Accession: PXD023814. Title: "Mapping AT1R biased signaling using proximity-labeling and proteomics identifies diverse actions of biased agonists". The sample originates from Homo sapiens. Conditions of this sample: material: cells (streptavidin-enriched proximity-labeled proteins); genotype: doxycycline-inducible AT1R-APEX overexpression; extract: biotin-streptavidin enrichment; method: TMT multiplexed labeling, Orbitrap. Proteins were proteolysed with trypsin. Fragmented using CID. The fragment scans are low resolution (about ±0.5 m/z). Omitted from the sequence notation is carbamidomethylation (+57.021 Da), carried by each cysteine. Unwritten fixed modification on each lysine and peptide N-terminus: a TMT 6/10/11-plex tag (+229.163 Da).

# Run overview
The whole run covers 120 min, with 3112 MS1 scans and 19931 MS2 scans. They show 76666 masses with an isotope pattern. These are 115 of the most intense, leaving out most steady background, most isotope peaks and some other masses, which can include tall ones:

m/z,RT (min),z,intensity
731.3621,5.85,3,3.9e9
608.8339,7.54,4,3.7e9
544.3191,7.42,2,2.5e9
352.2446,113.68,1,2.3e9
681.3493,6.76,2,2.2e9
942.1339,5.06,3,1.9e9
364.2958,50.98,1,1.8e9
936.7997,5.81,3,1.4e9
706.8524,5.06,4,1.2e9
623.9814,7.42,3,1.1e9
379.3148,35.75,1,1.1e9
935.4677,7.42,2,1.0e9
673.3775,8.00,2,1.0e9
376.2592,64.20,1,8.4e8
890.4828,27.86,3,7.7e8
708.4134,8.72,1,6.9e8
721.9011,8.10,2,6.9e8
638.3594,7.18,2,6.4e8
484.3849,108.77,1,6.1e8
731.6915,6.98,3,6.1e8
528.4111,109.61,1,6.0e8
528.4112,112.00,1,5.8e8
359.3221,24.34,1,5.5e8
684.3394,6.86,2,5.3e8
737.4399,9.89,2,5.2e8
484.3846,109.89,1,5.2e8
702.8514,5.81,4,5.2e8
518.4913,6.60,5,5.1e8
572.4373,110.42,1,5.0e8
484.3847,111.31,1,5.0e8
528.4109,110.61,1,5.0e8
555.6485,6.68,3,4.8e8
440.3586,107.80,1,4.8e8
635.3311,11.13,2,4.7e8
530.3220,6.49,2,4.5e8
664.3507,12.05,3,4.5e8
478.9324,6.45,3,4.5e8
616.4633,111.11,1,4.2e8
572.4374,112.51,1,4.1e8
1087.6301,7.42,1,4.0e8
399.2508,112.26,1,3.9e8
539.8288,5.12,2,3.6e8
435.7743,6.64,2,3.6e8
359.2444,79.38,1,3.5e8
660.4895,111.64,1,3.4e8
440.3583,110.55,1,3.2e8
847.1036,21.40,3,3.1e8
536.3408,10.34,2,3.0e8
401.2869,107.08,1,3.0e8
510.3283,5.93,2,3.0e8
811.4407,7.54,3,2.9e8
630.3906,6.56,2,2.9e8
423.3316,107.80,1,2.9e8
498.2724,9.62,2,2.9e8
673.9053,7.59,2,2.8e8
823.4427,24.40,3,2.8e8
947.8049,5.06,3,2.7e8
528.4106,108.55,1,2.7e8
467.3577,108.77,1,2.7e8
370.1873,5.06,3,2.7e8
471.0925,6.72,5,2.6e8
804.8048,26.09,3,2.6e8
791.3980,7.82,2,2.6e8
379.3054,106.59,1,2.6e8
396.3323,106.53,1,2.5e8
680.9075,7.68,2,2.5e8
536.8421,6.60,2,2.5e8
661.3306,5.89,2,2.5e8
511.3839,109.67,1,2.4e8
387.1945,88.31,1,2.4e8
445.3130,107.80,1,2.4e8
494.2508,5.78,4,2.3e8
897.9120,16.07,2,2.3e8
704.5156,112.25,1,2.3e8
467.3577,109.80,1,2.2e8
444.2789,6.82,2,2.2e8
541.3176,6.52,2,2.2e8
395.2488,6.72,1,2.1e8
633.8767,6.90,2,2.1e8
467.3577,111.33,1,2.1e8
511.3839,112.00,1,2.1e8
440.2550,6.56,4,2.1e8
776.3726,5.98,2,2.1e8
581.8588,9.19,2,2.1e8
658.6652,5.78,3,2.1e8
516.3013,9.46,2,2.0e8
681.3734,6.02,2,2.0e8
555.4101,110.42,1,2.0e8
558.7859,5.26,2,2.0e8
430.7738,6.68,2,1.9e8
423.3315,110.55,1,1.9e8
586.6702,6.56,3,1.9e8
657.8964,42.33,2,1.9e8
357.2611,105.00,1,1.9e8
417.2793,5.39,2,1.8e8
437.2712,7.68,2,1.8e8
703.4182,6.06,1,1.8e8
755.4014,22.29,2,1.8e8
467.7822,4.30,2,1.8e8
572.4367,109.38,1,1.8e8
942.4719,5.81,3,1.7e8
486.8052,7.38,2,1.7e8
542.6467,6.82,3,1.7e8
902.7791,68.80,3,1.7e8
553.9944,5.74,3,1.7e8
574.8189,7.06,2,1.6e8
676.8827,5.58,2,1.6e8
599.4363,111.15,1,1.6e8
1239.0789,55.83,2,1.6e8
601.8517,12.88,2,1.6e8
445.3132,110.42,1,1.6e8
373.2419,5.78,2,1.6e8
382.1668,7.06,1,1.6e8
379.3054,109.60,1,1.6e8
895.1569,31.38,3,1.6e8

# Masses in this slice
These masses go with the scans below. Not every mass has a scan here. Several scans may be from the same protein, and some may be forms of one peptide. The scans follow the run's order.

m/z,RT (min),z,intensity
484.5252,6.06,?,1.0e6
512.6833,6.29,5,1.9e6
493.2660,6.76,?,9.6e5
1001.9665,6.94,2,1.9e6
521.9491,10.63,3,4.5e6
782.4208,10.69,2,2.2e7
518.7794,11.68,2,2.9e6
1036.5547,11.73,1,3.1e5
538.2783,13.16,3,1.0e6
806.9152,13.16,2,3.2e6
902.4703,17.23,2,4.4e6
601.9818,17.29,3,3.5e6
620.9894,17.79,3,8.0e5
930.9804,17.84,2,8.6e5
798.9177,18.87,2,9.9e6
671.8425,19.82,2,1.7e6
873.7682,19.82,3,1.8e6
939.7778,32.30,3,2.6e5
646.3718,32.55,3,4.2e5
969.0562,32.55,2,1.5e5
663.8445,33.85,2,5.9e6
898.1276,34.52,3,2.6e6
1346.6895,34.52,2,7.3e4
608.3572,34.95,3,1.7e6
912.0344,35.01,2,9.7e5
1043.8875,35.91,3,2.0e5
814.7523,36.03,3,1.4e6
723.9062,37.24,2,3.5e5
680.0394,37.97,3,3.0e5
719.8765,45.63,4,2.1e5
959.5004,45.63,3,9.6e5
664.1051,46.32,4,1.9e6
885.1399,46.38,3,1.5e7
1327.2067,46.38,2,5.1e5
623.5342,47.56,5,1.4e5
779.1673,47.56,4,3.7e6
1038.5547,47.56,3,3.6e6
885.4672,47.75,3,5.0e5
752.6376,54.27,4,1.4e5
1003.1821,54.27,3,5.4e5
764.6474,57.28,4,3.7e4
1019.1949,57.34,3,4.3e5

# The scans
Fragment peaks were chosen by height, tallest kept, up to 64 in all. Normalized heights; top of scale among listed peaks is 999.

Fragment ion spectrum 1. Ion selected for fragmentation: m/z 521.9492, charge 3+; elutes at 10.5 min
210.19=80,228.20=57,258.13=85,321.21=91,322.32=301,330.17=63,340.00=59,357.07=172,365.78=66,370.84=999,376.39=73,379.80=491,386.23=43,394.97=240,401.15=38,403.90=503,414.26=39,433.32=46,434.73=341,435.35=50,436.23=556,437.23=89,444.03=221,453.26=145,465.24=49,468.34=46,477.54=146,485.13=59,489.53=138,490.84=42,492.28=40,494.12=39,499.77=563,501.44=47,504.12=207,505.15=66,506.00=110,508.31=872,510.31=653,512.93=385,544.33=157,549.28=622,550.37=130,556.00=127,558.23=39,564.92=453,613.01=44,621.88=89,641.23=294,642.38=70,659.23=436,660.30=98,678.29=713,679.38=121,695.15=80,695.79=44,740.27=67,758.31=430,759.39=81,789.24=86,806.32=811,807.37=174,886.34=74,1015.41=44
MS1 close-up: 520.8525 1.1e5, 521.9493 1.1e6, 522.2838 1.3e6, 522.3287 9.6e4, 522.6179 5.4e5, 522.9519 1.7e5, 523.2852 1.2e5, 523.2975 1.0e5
Peak assignments: 322.32: y2; 436.23: y3; 549.28: y4; 678.29: y5; 806.32: y6; 403.90: y6 2+; 453.26: y7 2+; 504.12: y8 2+; 414.26: b2; 558.23: b4; 659.23: b5; 758.31: b6; 379.80: b6 2+; 886.34: b7; 444.03: b7 2+; 1015.41: b8; 508.31: b8 2+; 564.92: b9 2+; 621.88: b10 2+; 789.24: y6-NH3; 641.23: b5-H2O; 740.27: b6-H2O; 370.84: b6-H2O 2+; 434.73: b7-H2O 2+; 556.00: b9-H2O 2+; 386.23: a2; 437.23: y3 isotope; 550.37: y4 isotope; 642.38: b5-H2O isotope; 660.30: b5 isotope; 679.38: y5 isotope; 759.39: b6 isotope; 807.37: y6 isotope
Peptide call: PSSGTVQELNFR
Conf.: 99%
Alternative assignments: none found

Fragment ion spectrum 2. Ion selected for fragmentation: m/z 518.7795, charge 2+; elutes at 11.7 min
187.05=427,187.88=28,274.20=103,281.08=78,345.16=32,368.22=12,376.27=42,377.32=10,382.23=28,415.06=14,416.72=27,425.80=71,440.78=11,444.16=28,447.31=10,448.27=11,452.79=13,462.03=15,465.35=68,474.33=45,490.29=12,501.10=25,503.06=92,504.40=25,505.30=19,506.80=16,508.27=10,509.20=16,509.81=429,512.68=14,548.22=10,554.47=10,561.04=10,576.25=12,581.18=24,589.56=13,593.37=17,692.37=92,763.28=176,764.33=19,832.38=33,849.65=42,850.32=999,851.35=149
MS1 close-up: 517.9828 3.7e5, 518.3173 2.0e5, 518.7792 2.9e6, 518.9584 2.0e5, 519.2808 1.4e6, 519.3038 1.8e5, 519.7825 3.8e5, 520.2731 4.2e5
Peak assignments: 187.05: y2; 274.20: y3; 444.16: y5; 763.28: b5; 850.32: b6; 474.33: b2-H2O; 832.38: b6-H2O; 692.37: y7 or b4; 509.81: parent-H2O 2+; 764.33: b5 isotope; 851.35: b6 isotope
Peptide call: DFTVASPA
Conf.: 95%
Alternative assignments: none found

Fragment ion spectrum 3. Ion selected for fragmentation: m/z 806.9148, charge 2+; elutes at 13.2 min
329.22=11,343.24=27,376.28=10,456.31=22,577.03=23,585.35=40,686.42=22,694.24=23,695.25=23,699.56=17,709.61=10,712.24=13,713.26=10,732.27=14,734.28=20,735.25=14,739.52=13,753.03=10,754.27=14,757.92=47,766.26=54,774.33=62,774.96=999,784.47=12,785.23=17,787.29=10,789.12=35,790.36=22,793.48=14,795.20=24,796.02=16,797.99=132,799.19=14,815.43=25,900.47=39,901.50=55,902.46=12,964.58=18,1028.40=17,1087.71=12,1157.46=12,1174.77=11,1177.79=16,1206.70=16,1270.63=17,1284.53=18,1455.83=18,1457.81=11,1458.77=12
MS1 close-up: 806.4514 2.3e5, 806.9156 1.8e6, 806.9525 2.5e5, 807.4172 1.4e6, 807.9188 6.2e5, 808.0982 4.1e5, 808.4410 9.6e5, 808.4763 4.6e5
Peak assignments: 343.24: b1; 456.31: b2; 585.35: b3; 686.42: b4; 815.43: b5; 694.24: y5-NH3; 797.99: parent-H2O 2+
Peptide call: LLETESFQM[Oxidation]NR
Conf.: 90%
Alternative assignments: none found

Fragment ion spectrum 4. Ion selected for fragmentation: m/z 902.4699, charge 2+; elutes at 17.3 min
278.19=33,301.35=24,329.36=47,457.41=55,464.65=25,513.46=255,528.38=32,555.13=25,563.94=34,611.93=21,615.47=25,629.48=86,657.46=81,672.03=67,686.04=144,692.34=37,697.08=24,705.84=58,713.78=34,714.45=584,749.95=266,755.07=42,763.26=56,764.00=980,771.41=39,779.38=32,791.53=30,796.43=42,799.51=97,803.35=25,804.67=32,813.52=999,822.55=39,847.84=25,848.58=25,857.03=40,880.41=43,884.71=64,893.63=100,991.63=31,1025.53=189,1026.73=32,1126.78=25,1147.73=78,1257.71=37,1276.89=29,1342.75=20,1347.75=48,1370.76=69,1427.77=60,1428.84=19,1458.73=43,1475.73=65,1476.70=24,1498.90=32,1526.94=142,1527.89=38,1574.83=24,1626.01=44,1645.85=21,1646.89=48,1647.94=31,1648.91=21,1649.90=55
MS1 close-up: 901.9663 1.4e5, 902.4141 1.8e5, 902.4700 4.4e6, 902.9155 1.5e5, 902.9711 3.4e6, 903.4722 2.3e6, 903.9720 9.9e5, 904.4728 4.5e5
Peak assignments: 278.19: y2; 779.38: y7; 991.63: y9; 1147.73: y10; 1347.75: y12; 1475.73: y13; 329.36: b1; 457.41: b2; 528.38: b3; 657.46: b4; 813.52: b5; 1025.53: b7; 513.46: b7 2+; 1126.78: b8; 1257.71: b9; 1370.76: b10; 686.04: b10 2+; 1427.77: b11; 714.45: b11 2+; 1526.94: b12; 764.00: b12 2+; 1626.01: b13; 1458.73: y13-NH3; 796.43: b5-NH3; 301.35: a1; 629.48: a4; 1342.75: a10; 1498.90: a12; 1026.73: b7 isotope; 1428.84: b11 isotope; 1476.70: y13 isotope; 1527.89: b12 isotope
Peptide call: VQAERPDTMLGVVC
Conf.: 99%
Alternative assignments: none found

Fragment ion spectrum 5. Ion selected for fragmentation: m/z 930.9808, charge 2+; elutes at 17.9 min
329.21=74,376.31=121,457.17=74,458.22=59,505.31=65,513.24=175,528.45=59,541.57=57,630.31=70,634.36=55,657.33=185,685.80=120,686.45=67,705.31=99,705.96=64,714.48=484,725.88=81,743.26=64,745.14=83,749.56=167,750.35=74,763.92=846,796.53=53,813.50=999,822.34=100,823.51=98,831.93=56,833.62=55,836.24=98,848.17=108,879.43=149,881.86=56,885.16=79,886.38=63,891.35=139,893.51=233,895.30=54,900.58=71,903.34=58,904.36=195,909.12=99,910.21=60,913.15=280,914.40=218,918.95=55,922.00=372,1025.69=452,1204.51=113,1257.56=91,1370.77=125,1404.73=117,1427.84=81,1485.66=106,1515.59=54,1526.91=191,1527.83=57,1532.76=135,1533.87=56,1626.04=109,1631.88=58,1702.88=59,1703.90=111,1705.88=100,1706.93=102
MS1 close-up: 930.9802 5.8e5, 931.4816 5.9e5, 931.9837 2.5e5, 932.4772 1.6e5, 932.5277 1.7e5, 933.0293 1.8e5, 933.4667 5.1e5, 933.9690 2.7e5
Compared with scan 4, this peptide measures about 57.02 Da heavier. Recurring here: that scan's b7 2+, b9, b10, b11, b11 2+, b12, b12 2+ and b13. Shifted by that mass: scan 4's y7 to 836.24 (y8 here), y10 to 1204.51 (y11 here), y12 to 1404.73 (y13 here), y13 to 1532.76 (y14 here).
Peak assignments: 836.24: y8; 1204.51: y11; 1404.73: y13; 1532.76: y14; 329.21: b1; 457.17: b2; 528.45: b3; 657.33: b4; 813.50: b5; 1025.69: b7; 513.24: b7 2+; 1257.56: b9; 1370.77: b10; 1427.84: b11; 714.48: b11 2+; 1526.91: b12; 763.92: b12 2+; 1626.04: b13; 1515.59: y14-NH3; 796.53: b5-NH3; 893.51: b6-NH3; 922.00: parent-H2O 2+; 1527.83: b12 isotope; 1533.87: y14 isotope
Peptide call: VQAERPDTMLGVVCG
Conf.: 99%
Alternative assignments: none found

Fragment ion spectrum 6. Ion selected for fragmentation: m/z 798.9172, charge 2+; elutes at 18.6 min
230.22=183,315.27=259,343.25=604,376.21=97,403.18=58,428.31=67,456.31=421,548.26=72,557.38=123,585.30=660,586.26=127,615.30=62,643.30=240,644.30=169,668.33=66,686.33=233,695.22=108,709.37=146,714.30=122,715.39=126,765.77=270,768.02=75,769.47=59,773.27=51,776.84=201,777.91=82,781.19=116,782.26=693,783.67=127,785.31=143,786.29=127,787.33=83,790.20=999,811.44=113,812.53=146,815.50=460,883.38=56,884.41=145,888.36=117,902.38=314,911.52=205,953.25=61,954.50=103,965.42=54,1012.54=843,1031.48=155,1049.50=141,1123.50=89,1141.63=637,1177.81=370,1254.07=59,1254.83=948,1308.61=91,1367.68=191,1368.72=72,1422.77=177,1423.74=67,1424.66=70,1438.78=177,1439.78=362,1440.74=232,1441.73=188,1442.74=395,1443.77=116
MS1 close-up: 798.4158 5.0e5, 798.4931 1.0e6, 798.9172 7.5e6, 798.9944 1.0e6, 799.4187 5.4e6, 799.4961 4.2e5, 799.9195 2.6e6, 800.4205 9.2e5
Relative to scan 3, this peptide measures about 16.00 Da lighter. Shared peaks include scan 3's b1, b2, b3, b4 and b5.
Peak assignments: 548.26: y4; 695.22: y5; 782.26: y6; 911.52: y7; 1012.54: y8; 1141.63: y9; 1254.83: y10; 343.25: b1; 456.31: b2; 585.30: b3; 686.33: b4; 815.50: b5; 902.38: b6; 1049.50: b7; 1177.81: b8; 1308.61: b9; 1422.77: b10; 403.18: y3-NH3; 1123.50: y9-H2O; 668.33: b4-H2O; 884.41: b6-H2O; 1031.48: b7-H2O; 315.27: a1; 428.31: a2; 557.38: a3; 790.20: parent-H2O 2+; 586.26: b3 isotope; 1423.74: b10 isotope
Peptide call: LLETESFQMNR
Conf.: 99%
Alternative assignments: none found

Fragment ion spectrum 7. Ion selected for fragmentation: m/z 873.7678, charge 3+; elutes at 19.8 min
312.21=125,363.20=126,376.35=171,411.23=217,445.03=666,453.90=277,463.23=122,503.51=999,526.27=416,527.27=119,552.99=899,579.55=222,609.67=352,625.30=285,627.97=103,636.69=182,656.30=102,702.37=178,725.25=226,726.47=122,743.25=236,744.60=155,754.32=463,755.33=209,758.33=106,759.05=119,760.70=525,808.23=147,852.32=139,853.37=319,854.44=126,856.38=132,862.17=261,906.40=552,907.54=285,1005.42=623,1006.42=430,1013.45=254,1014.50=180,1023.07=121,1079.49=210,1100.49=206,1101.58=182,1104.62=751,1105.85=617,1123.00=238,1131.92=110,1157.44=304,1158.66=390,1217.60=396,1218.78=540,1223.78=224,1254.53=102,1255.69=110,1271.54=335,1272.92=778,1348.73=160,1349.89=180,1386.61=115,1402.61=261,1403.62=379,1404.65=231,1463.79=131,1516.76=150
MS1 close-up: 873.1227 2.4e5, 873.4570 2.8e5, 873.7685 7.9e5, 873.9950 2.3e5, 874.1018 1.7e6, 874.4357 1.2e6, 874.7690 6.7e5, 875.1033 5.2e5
Peak assignments: 312.21: y2; 411.23: y3; 526.27: y4; 625.30: y5; 754.32: y6; 853.37: y7; 1013.45: y8; 1100.49: y9; 1157.44: y10; 579.55: y10 2+; 1271.54: y11; 636.69: y11 2+; 1402.61: y12; 758.33: y13 2+; 808.23: y14 2+; 1131.92: y20 2+; 656.30: b4; 743.25: b5; 906.40: b6; 1005.42: b7; 1104.62: b8; 1217.60: b9; 1348.73: b10; 760.70: b12 2+; 1254.53: y11-NH3; 527.27: y4 isotope; 755.33: y6 isotope; 854.44: y7 isotope; 907.54: b6 isotope; 1006.42: b7 isotope; 1014.50: y8 isotope; 1101.58: y9 isotope
Peptide call: QSPNSYVVIMNGSCVEVDVHR
Conf.: 99%
Alternative assignments: none found

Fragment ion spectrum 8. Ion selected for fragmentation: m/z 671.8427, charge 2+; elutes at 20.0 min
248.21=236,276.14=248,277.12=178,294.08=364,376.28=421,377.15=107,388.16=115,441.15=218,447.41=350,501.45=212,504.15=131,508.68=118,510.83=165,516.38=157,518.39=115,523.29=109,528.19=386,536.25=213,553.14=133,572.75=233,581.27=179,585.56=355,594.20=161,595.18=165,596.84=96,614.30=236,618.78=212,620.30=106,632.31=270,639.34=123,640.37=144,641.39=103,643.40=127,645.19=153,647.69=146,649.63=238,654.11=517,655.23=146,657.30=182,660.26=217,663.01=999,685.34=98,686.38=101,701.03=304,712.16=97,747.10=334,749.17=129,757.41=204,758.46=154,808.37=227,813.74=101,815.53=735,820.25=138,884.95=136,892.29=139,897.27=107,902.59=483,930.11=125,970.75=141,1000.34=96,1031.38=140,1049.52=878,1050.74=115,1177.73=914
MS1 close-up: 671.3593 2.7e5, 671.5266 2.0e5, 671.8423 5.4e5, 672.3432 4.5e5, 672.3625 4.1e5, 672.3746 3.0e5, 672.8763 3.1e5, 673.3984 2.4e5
Compared with scan 3, the neutral mass is about 270.14 Da lighter. Shared peaks include that scan's b3, b4 and b5.
Peak assignments: 294.08: y2; 441.15: y3; 528.19: y4; 657.30: y5; 1000.34: y8; 585.56: b3; 686.38: b4; 815.53: b5; 902.59: b6; 1049.52: b7; 1177.73: b8; 276.14: y2-H2O; 663.01: parent-H2O 2+
Peptide call: LLETESFQM[Oxidation]
Conf.: 99%
Alternative assignments: none found

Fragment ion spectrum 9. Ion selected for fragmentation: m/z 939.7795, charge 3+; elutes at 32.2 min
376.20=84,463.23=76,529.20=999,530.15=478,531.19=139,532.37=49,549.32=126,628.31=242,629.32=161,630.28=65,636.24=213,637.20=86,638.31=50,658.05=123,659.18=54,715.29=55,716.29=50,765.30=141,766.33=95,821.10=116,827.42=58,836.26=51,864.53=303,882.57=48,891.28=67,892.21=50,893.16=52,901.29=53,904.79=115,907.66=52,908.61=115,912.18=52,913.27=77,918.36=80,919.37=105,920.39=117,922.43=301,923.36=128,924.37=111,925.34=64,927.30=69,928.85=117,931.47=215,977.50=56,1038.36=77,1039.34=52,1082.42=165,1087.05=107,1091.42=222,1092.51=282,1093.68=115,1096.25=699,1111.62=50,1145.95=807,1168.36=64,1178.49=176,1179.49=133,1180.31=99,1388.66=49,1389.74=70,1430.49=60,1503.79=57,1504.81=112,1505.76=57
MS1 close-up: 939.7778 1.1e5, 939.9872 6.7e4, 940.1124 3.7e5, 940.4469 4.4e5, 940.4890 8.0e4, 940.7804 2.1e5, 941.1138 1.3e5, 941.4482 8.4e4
Peak assignments: 529.20: y4; 628.31: y5; 765.30: y6; 836.26: y7; 923.36: y8; 1038.36: y9; 658.05: y11 2+; 549.32: b3; 636.24: b4; 919.37: b6; 1178.49: b9; 1388.66: b11; 1503.79: b12; 1082.42: y19-H2O 2+; 1091.42: b8 or y19 2+; 530.15: y4 isotope; 637.20: b4 isotope; 1039.34: y9 isotope; 1179.49: b9 isotope
Peptide call: YGVSPWGDSPIDFEDSAHVPCPR
Conf.: 99%
Alternative assignments: none found

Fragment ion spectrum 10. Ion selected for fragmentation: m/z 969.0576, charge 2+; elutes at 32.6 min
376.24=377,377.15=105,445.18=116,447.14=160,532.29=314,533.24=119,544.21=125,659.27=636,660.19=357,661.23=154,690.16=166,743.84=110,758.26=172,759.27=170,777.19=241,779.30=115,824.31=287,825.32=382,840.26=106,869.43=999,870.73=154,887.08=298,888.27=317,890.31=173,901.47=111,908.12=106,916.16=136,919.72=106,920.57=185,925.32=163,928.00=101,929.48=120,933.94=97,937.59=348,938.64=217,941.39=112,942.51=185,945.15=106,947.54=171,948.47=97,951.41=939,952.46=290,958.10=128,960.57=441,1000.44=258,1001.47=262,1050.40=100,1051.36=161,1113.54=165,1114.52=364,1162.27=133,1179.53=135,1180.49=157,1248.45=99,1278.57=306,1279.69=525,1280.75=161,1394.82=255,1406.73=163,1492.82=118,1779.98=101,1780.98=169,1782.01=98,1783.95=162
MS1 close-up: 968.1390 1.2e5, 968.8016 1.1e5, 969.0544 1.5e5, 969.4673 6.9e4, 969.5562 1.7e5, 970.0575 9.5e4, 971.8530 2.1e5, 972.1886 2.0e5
Peak assignments: 376.24: y1; 532.29: y3; 824.31: y5; 937.59: y6; 1050.40: y7; 1179.53: y8; 1278.57: y9; 1492.82: y11; 445.18: b2; 544.21: b3; 659.27: b4; 758.26: b5; 1000.44: b7; 1113.54: b8; 869.43: b6-H2O; 377.15: y1 isotope; 533.24: y3 isotope; 660.19: b4 isotope; 938.64: y6 isotope
Peptide call: NTVDVELIYEGVK
Conf.: 99%
Alternative assignments: none found

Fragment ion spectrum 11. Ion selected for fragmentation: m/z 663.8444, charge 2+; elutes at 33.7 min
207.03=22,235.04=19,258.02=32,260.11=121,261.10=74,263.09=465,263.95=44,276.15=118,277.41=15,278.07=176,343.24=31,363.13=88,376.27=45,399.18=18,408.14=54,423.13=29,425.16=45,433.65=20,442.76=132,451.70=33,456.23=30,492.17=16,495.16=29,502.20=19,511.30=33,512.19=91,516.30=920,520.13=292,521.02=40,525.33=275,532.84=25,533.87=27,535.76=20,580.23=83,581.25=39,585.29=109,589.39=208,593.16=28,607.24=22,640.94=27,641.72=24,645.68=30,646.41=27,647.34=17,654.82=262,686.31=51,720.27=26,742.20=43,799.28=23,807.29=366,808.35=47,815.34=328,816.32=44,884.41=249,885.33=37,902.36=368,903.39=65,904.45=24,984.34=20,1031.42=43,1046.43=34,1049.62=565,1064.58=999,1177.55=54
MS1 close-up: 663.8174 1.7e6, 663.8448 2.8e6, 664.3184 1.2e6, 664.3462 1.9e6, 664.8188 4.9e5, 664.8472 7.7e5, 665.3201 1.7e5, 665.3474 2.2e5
Relative to scan 8, this peptide measures about 16.00 Da lighter. Shared peaks include that scan's b3, b4, b5, b6, b7 and b8. Moved by the same mass: scan 8's y2 to 278.07, y3 to 425.16, y4 to 512.19, y8 to 984.34.
Peak assignments: 278.07: y2; 425.16: y3; 512.19: y4; 742.20: y6; 984.34: y8; 343.24: b1; 456.23: b2; 585.29: b3; 686.31: b4; 815.34: b5; 902.36: b6; 1049.62: b7; 1177.55: b8; 260.11: y2-H2O; 408.14: y3-NH3; 495.16: y4-NH3; 884.41: b6-H2O; 1031.42: b7-H2O; 654.82: parent-H2O 2+; 816.32: b5 isotope; 885.33: b6-H2O isotope; 903.39: b6 isotope
Peptide call: LLETESFQM
Conf.: 99%
Alternative assignments: none found

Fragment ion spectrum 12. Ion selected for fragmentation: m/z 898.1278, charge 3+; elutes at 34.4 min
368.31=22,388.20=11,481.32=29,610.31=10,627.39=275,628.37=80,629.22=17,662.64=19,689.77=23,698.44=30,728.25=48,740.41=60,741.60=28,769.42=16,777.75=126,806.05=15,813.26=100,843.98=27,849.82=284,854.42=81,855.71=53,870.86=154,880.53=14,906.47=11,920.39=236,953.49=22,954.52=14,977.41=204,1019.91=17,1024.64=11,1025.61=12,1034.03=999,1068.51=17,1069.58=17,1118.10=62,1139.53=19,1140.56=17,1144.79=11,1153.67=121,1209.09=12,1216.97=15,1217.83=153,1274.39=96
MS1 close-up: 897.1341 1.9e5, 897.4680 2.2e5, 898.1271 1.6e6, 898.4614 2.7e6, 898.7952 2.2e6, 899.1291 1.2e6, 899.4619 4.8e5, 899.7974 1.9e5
Peak assignments: 627.39: y6; 740.41: y7; 854.42: y8; 953.49: y9; 777.75: b11 2+; 813.26: b12 2+; 870.86: b13 2+; 920.39: b14 2+; 977.41: b15 2+; 628.37: y6 isotope; 741.60: y7 isotope; 954.52: y9 isotope
Peptide call: LQVEHPCTEMVADVNLPAAQLQ
Conf.: 90%
Alternative assignments: none found

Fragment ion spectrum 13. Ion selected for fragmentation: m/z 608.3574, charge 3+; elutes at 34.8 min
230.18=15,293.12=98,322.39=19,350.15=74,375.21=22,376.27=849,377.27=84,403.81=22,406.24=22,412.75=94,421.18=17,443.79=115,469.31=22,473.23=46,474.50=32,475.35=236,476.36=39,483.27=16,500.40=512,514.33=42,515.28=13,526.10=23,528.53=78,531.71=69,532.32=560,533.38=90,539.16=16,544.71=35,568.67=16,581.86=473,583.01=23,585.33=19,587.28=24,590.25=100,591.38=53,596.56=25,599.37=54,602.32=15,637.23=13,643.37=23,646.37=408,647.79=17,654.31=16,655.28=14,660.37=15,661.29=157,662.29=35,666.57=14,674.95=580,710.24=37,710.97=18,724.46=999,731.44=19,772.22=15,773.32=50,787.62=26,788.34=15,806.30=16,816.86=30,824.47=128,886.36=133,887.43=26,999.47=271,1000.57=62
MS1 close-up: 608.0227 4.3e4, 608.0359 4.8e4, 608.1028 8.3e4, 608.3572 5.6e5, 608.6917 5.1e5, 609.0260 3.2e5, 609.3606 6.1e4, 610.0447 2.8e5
Against scan 10, the neutral mass is about 114.05 Da lighter. The peaks in common include that scan's y1, y3 and y5. Moved by the same mass: scan 10's b7 to 886.36 (b6 here), b8 to 999.47 (b7 here).
Peak assignments: 376.27: y1; 475.35: y2; 532.32: y3; 661.29: y4; 824.47: y5; 412.75: y5 2+; 469.31: y6 2+; 526.10: y7 2+; 590.25: y8 2+; 773.32: b5; 886.36: b6; 443.79: b6 2+; 999.47: b7; 500.40: b7 2+; 581.86: b8 2+; 646.37: b9 2+; 674.95: b10 2+; 724.46: b11 2+; 514.33: y3-H2O; 643.37: y4-H2O; 377.27: y1 isotope; 476.36: y2 isotope; 515.28: y3-H2O isotope; 533.38: y3 isotope; 662.29: y4 isotope; 887.43: b6 isotope; 1000.57: b7 isotope
Peptide call: TVDVELIYEGVK
Conf.: 99%
Alternative assignments: none found

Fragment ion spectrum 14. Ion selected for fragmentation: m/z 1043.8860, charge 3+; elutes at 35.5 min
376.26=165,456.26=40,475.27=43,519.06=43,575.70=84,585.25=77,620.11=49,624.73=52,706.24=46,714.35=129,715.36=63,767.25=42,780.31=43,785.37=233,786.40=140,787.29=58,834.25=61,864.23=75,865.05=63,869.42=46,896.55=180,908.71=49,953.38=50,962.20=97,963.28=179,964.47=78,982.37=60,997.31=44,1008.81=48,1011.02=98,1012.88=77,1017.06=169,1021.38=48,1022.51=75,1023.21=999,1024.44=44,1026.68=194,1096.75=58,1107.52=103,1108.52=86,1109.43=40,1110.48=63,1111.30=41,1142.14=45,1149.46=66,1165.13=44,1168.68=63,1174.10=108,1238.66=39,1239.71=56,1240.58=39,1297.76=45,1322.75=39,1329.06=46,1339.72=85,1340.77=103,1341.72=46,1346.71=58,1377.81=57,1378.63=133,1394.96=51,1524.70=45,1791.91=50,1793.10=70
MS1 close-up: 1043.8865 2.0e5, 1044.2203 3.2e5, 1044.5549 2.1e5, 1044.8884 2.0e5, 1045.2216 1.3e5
Peak assignments: 376.26: y1; 475.27: y2; 706.24: y4; 963.28: y6; 1110.48: y7; 982.37: y15 2+; 456.26: b2; 585.25: b3; 714.35: b4; 785.37: b5; 953.38: b7; 1238.66: b10; 1339.72: b11; 1011.02: b17 2+; 1377.81: b23 2+; 715.36: b4 isotope; 786.40: b5 isotope; 964.47: y6 isotope; 1111.30: y7 isotope
Peptide call: IIEEAPATIATPAVFEHM[Oxidation]EQCAVK
Conf.: 99%
Alternative assignments: none found

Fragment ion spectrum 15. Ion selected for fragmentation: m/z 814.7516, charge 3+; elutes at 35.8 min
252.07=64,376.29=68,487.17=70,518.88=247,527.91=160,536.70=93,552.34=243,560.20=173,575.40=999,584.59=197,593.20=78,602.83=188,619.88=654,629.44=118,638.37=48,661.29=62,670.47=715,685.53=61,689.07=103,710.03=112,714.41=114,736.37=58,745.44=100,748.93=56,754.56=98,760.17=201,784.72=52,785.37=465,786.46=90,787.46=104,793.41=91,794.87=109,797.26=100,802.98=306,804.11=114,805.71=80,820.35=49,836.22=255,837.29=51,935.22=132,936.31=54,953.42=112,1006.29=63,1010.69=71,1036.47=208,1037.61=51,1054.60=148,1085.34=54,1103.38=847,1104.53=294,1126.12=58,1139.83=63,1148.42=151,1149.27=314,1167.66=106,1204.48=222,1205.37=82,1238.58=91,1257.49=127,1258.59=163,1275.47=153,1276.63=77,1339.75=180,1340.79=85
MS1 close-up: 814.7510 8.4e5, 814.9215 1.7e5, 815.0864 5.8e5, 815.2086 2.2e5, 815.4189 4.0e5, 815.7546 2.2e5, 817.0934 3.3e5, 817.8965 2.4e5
Relative to scan 14, this peptide measures about 687.40 Da lighter. The peaks in common include scan 14's b4, b5, b7, b10, b11 and b17 2+. Shifted by that mass, divided by the ion's charge: scan 14's y15 2+ to 638.37 (y11 2+ here).
Peak assignments: 560.20: y4; 689.07: y5; 836.22: y6; 935.22: y7; 1006.29: y8; 1103.38: y9; 552.34: y9 2+; 1204.48: y10; 602.83: y10 2+; 1275.47: y11; 638.37: y11 2+; 714.41: b4; 785.37: b5; 953.42: b7; 1054.60: b8; 527.91: b8 2+; 1167.66: b9; 1238.58: b10; 619.88: b10 2+; 1339.75: b11; 670.47: b11 2+; 754.56: b13 2+; 1010.69: b17 2+; 1148.42: b19 2+; 1085.34: y9-H2O; 1257.49: y11-H2O; 629.44: y11-H2O 2+; 736.37: y13-H2O 2+; 820.35: y15-H2O 2+; 1036.47: b8-H2O; 661.29: b11-H2O 2+; 710.03: b12-H2O 2+; 794.87: b14-H2O 2+; 745.44: y13 2+ or b13-H2O 2+; 786.46: b5 isotope; 837.29: y6 isotope; 936.31: y7 isotope; 1037.61: b8-H2O isotope; 1104.53: y9 isotope; 1205.37: y10 isotope; 1276.63: y11 isotope; 1340.79: b11 isotope
Peptide call: IIEEAPATIATPAVFEHM[Oxidation]EQ
Conf.: 99%
Alternative assignments: none found

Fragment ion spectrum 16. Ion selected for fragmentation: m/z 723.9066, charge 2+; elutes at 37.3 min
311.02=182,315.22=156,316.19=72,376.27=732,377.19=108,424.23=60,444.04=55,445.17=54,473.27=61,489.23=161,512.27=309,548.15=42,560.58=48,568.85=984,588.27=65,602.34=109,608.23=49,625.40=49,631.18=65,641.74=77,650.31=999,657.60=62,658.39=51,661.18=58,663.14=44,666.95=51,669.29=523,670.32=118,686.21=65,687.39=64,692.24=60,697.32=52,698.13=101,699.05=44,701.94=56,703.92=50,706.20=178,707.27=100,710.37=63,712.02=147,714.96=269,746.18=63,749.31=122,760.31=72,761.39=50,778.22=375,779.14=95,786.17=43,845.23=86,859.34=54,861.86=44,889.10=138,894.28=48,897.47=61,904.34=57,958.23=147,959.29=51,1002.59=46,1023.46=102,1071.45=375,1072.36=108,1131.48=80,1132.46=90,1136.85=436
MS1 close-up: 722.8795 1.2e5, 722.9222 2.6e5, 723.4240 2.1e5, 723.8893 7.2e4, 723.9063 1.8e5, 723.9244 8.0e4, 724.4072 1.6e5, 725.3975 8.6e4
Peak assignments: 311.02: y2; 424.23: y3; 778.22: y6; 669.29: b4; 1023.46: b7; 663.14: y5-H2O; 760.31: y6-H2O; 859.34: y7-H2O; 749.31: b5-NH3; 315.22: a1; 714.96: parent-H2O 2+; 670.32: b4 isotope; 779.14: y6 isotope
Peptide call: ILNVPQELYE
Conf.: 65%
Alternative assignments: none found

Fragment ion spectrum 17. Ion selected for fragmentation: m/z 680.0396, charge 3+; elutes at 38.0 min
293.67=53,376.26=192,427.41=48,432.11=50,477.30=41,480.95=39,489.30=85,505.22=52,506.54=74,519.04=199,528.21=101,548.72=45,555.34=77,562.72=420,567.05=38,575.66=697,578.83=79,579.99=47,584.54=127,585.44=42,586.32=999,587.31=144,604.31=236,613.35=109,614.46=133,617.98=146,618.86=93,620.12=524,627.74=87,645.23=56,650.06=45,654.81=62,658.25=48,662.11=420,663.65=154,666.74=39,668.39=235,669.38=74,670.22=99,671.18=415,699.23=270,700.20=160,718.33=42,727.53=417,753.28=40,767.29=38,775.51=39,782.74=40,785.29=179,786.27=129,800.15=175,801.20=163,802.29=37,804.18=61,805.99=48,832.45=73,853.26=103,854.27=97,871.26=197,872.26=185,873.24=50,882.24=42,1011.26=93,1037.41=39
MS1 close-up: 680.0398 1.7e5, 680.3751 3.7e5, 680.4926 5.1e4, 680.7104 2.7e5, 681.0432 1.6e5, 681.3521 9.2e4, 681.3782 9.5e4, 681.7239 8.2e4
Relative to scan 15, this peptide measures about 404.14 Da lighter. Shared peaks include that scan's b5, b8 2+, b10 2+ and b11 2+. Moved by the same mass: scan 15's y6 to 432.11 (y3 here), y9 to 699.23 (y6 here), y10 to 800.15 (y7 here), y11 to 871.26 (y8 here).
Peak assignments: 432.11: y3; 699.23: y6; 800.15: y7; 871.26: y8; 578.83: y11 2+; 627.74: y12 2+; 727.53: y14 2+; 785.29: b5; 882.24: b6; 528.21: b8 2+; 584.54: b9 2+; 620.12: b10 2+; 670.22: b11 2+; 767.29: b5-H2O; 700.20: y6 isotope
Peptide call: IIEEAPATIATPAVFEH
Conf.: 70%
Alternative assignments: none found

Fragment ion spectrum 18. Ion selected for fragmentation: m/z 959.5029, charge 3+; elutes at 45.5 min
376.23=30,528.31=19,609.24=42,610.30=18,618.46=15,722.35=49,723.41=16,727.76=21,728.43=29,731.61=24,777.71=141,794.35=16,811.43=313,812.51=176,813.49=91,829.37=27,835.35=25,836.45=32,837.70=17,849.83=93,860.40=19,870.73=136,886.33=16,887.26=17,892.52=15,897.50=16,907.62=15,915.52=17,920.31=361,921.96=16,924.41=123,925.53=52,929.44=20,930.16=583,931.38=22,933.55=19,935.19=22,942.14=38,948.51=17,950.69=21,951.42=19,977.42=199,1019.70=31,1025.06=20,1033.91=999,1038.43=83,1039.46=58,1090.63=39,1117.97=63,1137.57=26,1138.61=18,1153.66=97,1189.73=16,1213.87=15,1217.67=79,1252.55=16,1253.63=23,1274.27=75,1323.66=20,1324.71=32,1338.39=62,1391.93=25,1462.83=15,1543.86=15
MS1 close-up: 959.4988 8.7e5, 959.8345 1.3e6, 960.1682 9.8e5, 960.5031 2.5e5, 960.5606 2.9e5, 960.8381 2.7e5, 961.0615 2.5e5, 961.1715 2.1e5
Against scan 12, this peptide measures about 184.13 Da heavier. Shared peaks include that scan's b11 2+, b13 2+, b14 2+ and b15 2+. Moved by the same mass: that scan's y6 to 811.43 (y8 here), y7 to 924.41 (y9 here), y8 to 1038.43 (y10 here), y9 to 1137.57 (y11 here).
Peak assignments: 811.43: y8; 924.41: y9; 1038.43: y10; 1137.57: y11; 836.45: b5; 727.76: b10 2+; 777.71: b11 2+; 870.73: b13 2+; 920.31: b14 2+; 977.42: b15 2+; 1033.91: b16 2+; 812.51: y8 isotope; 925.53: y9 isotope; 1039.46: y10 isotope; 1138.61: y11 isotope
Peptide call: LQVEHPCTEMVADVNLPAAQLQIA
Conf.: 99%
Alternative assignments: none found

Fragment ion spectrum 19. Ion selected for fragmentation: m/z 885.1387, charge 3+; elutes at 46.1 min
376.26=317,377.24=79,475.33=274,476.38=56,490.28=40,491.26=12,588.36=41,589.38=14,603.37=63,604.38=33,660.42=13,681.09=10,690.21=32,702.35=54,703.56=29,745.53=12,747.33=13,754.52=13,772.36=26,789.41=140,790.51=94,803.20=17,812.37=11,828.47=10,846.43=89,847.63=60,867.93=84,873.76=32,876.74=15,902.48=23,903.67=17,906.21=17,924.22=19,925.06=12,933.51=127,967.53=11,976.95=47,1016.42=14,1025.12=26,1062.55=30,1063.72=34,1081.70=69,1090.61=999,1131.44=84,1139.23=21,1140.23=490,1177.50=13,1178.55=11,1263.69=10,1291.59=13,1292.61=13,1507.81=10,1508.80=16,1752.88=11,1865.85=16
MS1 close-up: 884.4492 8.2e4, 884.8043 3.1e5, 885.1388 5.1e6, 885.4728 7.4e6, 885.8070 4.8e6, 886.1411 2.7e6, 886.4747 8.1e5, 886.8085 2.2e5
Peak assignments: 376.26: y1; 475.33: y2; 588.36: y3; 702.35: y4; 789.41: y5; 902.48: y6; 1139.23: y19 2+; 377.24: b1; 490.28: b2; 603.37: b3; 660.42: b4; 846.43: b6; 933.51: b7; 1062.55: b8; 1291.59: b10; 976.95: b16 2+; 772.36: y5-NH3; 476.38: y2 isotope; 491.26: b2 isotope; 589.38: y3 isotope; 604.38: b3 isotope; 847.63: b6 isotope; 903.67: y6 isotope; 1292.61: b10 isotope
Peptide call: FIIGSVSEDNSEDEISNLVK
Conf.: 99%
Alternative assignments: none found

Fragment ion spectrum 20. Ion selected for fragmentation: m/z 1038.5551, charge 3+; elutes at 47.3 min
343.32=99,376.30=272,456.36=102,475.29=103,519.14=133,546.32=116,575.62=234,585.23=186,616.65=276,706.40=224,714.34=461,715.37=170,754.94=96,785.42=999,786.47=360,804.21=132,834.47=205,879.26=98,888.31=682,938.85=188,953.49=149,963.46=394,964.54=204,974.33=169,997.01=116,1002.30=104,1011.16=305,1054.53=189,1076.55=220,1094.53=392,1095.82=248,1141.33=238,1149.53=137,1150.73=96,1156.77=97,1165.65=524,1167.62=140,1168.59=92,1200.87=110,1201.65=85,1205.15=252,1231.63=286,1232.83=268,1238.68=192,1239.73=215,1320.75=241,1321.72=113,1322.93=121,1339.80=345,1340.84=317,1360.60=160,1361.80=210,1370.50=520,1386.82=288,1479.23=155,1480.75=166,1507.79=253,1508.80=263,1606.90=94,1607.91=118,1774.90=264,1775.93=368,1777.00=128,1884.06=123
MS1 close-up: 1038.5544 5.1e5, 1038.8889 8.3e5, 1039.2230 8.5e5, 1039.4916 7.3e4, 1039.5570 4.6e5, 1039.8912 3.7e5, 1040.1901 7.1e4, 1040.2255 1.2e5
Compared with scan 14, this peptide measures about 15.99 Da lighter. Recurring here: scan 14's b5, b7, b10, b11, y1, y2, y4 and y6. Moved by the same mass, divided by the ion's charge: scan 14's y7 to 1094.53, y15 2+ to 974.33.
Peak assignments: 376.30: y1; 475.29: y2; 546.32: y3; 706.40: y4; 834.47: y5; 963.46: y6; 1094.53: y7; 1231.63: y8; 1360.60: y9; 1774.90: y13; 888.31: y13 2+; 938.85: y14 2+; 974.33: y15 2+; 1200.87: y20 2+; 343.32: b1; 456.36: b2; 714.34: b4; 785.42: b5; 953.49: b7; 1054.53: b8; 1167.62: b9; 1238.68: b10; 1339.80: b11; 1606.90: b14; 804.21: b14 2+; 1076.55: y7-H2O or b18 2+; 1507.79: y10 or b13; 715.37: b4 isotope; 786.47: b5 isotope; 964.54: y6 isotope; 1168.59: b9 isotope; 1340.84: b11 isotope
Peptide call: IIEEAPATIATPAVFEHMEQCAVK
Conf.: 99%
Alternative assignments: none found

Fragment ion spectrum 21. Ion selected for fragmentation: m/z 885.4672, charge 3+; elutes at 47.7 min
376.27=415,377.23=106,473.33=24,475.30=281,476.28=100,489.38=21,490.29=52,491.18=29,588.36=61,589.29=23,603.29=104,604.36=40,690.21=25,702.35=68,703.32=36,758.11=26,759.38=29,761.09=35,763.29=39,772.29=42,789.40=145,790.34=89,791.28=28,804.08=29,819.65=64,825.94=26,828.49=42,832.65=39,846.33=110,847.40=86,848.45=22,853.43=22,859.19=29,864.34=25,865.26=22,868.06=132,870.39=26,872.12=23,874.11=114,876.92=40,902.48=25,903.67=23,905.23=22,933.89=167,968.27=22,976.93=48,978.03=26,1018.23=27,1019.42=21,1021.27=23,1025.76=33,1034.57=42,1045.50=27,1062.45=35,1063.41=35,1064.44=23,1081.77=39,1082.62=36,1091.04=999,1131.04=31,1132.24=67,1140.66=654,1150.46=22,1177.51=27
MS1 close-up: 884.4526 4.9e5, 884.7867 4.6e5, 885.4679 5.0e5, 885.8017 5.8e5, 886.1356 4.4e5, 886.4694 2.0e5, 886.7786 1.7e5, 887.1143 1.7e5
Against scan 19, this peptide measures about 0.99 Da heavier. The peaks in common include that scan's b6, b16 2+, y1, y2, y3, y4, y5 and y6.
Peak assignments: 376.27: y1; 475.30: y2; 588.36: y3; 702.35: y4; 789.40: y5; 902.48: y6; 490.29: b2; 603.29: b3; 846.33: b6; 1177.51: b9; 933.89: b15 2+; 976.93: b16 2+; 828.49: b6-H2O; 868.06: b14-H2O 2+; 476.28: y2 isotope; 589.29: y3 isotope; 604.36: b3 isotope; 703.32: y4 isotope; 790.34: y5 isotope
Peptide call: FIIGSVSEDN[Deamidated]SEDEISNLVK
Conf.: 90%
Alternative assignments: none found

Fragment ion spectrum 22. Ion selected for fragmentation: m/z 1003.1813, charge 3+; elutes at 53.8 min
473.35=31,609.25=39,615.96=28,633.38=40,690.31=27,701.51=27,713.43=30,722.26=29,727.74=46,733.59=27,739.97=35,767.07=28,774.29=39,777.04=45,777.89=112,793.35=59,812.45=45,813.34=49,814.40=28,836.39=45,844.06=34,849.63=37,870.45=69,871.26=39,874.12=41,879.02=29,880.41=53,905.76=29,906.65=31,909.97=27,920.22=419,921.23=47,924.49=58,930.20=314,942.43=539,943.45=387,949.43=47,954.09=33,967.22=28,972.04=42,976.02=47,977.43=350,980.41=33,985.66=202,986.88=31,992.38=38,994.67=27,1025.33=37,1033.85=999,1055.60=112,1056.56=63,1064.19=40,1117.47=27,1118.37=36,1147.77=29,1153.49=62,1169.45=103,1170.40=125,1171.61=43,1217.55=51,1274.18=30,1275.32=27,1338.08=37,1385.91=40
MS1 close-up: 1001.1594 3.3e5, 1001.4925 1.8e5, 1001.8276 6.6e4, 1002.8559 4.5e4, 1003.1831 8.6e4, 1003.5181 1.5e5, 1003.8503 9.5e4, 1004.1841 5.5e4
Compared with scan 18, this peptide measures about 131.04 Da heavier. Recurring here: that scan's b5, b13 2+, b14 2+, b15 2+ and b16 2+. Shifted by that mass: scan 18's y8 to 942.43 (y9 here), y9 to 1055.60 (y10 here), y10 to 1169.45 (y11 here).
Peak assignments: 774.29: y7; 942.43: y9; 1055.60: y10; 1169.45: y11; 836.39: b5; 870.45: b13 2+; 920.22: b14 2+; 977.43: b15 2+; 1033.85: b16 2+; 1117.47: b18 2+; 943.45: y9 isotope; 1056.56: y10 isotope
Peptide call: LQVEHPCTEMVADVNLPAAQLQIAM
Conf.: 99%
Alternative assignments: none found

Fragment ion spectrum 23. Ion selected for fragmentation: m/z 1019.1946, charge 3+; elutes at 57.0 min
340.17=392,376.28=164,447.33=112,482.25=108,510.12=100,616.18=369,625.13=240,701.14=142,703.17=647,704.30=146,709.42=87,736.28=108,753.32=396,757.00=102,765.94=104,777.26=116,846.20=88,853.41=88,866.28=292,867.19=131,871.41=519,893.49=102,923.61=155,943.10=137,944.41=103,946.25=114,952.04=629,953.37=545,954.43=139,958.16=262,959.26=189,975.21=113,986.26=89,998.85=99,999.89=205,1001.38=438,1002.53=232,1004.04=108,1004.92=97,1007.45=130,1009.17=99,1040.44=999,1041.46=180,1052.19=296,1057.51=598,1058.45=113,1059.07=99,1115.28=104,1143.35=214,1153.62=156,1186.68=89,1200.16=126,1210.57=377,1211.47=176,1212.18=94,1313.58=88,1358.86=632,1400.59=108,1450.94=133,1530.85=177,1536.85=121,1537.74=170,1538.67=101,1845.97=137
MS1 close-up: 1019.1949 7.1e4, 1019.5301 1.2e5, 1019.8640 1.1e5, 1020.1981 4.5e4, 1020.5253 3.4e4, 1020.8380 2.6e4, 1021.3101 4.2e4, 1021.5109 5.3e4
Peak assignments: 340.17: y3; 510.12: y5; 625.13: y6; 753.32: y7; 866.28: y8; 953.37: y9; 1040.44: y10; 1153.62: y11; 1210.57: y12; 616.18: b4; 703.17: b5; 871.41: b7; 1057.51: b9; 709.42: b13 2+; 1530.85: b14; 765.94: b14 2+; 1845.97: b17; 923.61: b17 2+; 952.04: b18 2+; 1052.19: b20 2+; 1358.86: b26 2+; 1450.94: b28 2+; 736.28: y7-NH3; 853.41: b7-H2O; 757.00: b14-H2O 2+; 943.10: b18-H2O 2+; 704.30: b5 isotope; 867.19: y8 isotope; 954.43: y9 isotope; 1041.46: y10 isotope; 1058.45: b9 isotope; 1211.47: y12 isotope
Peptide call: EGSLSPASVGSDTLSDLGISSLQDGLALH
Conf.: 99%
Alternative assignments: none found

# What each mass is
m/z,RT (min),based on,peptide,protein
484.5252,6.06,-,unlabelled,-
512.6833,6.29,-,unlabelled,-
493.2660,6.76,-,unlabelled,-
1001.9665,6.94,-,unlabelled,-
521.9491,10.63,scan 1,PSSGTVQELNFR,ACACA (or a close relative)
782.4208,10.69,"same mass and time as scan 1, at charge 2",PSSGTVQELNFR,ACACA (or a close relative)
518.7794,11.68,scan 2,DFTVASPA,ACACA (or a close relative)
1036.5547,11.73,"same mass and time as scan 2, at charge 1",DFTVASPA,ACACA (or a close relative)
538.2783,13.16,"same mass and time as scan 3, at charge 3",LLETESFQM[Oxidation]NR,ACACA
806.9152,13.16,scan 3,LLETESFQM[Oxidation]NR,ACACA
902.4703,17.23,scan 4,VQAERPDTMLGVVC,ACACA
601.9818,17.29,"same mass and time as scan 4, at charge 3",VQAERPDTMLGVVC,ACACA
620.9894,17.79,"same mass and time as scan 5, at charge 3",VQAERPDTMLGVVCG,ACACA
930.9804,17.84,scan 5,VQAERPDTMLGVVCG,ACACA
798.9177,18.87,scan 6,LLETESFQMNR,ACACA
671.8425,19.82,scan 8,LLETESFQM[Oxidation],ACACA
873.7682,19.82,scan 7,QSPNSYVVIMNGSCVEVDVHR,ACACA
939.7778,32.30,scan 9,YGVSPWGDSPIDFEDSAHVPCPR,ACACA
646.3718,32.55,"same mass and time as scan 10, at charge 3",NTVDVELIYEGVK,ACACA
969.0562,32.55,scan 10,NTVDVELIYEGVK,ACACA
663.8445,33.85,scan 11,LLETESFQM,ACACA
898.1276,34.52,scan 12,LQVEHPCTEMVADVNLPAAQLQ,ACACA
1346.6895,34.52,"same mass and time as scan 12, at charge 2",LQVEHPCTEMVADVNLPAAQLQ,ACACA
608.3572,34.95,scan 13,TVDVELIYEGVK,ACACA
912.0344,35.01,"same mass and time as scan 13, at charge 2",TVDVELIYEGVK,ACACA
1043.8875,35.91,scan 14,IIEEAPATIATPAVFEHM[Oxidation]EQCAVK,ACACA
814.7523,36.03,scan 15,IIEEAPATIATPAVFEHM[Oxidation]EQ,ACACA
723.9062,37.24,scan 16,ILNVPQELYE (uncertain),"ACACA, if the peptide is right"
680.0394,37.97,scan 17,IIEEAPATIATPAVFEH (uncertain),"ACACA, if the peptide is right"
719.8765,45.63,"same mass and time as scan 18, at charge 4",LQVEHPCTEMVADVNLPAAQLQIA,ACACA
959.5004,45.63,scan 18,LQVEHPCTEMVADVNLPAAQLQIA,ACACA
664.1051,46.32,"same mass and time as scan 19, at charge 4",FIIGSVSEDNSEDEISNLVK,ACACA
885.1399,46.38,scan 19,FIIGSVSEDNSEDEISNLVK,ACACA
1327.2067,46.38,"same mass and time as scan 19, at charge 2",FIIGSVSEDNSEDEISNLVK,ACACA
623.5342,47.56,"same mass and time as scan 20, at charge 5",IIEEAPATIATPAVFEHMEQCAVK,ACACA
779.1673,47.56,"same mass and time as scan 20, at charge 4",IIEEAPATIATPAVFEHMEQCAVK,ACACA
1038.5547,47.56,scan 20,IIEEAPATIATPAVFEHMEQCAVK,ACACA
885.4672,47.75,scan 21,FIIGSVSEDN[Deamidated]SEDEISNLVK,ACACA
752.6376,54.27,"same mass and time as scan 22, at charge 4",LQVEHPCTEMVADVNLPAAQLQIAM,ACACA
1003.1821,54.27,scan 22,LQVEHPCTEMVADVNLPAAQLQIAM,ACACA
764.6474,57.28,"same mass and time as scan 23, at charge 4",EGSLSPASVGSDTLSDLGISSLQDGLALH,ACACA
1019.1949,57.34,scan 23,EGSLSPASVGSDTLSDLGISSLQDGLALH,ACACA

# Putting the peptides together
- Scans 1, 2, 3, 4, 5, 6, 7, 8, 9, 10, 11, 12, 13, 14, 15, 18, 19, 20, 21, 22 and 23: 17 peptides of Acetyl-CoA carboxylase 1 (ACACA, Q13085). These scans cover residues 19-38, 46-74, 99-106, 387-410, 442-466, 480-502, 521-532, 597-607, 621-635, 668-680 and 688-708 of its 2346 residues. 2 of the peptides could also come from a close relative. Scans 16 and 17 may belong here too.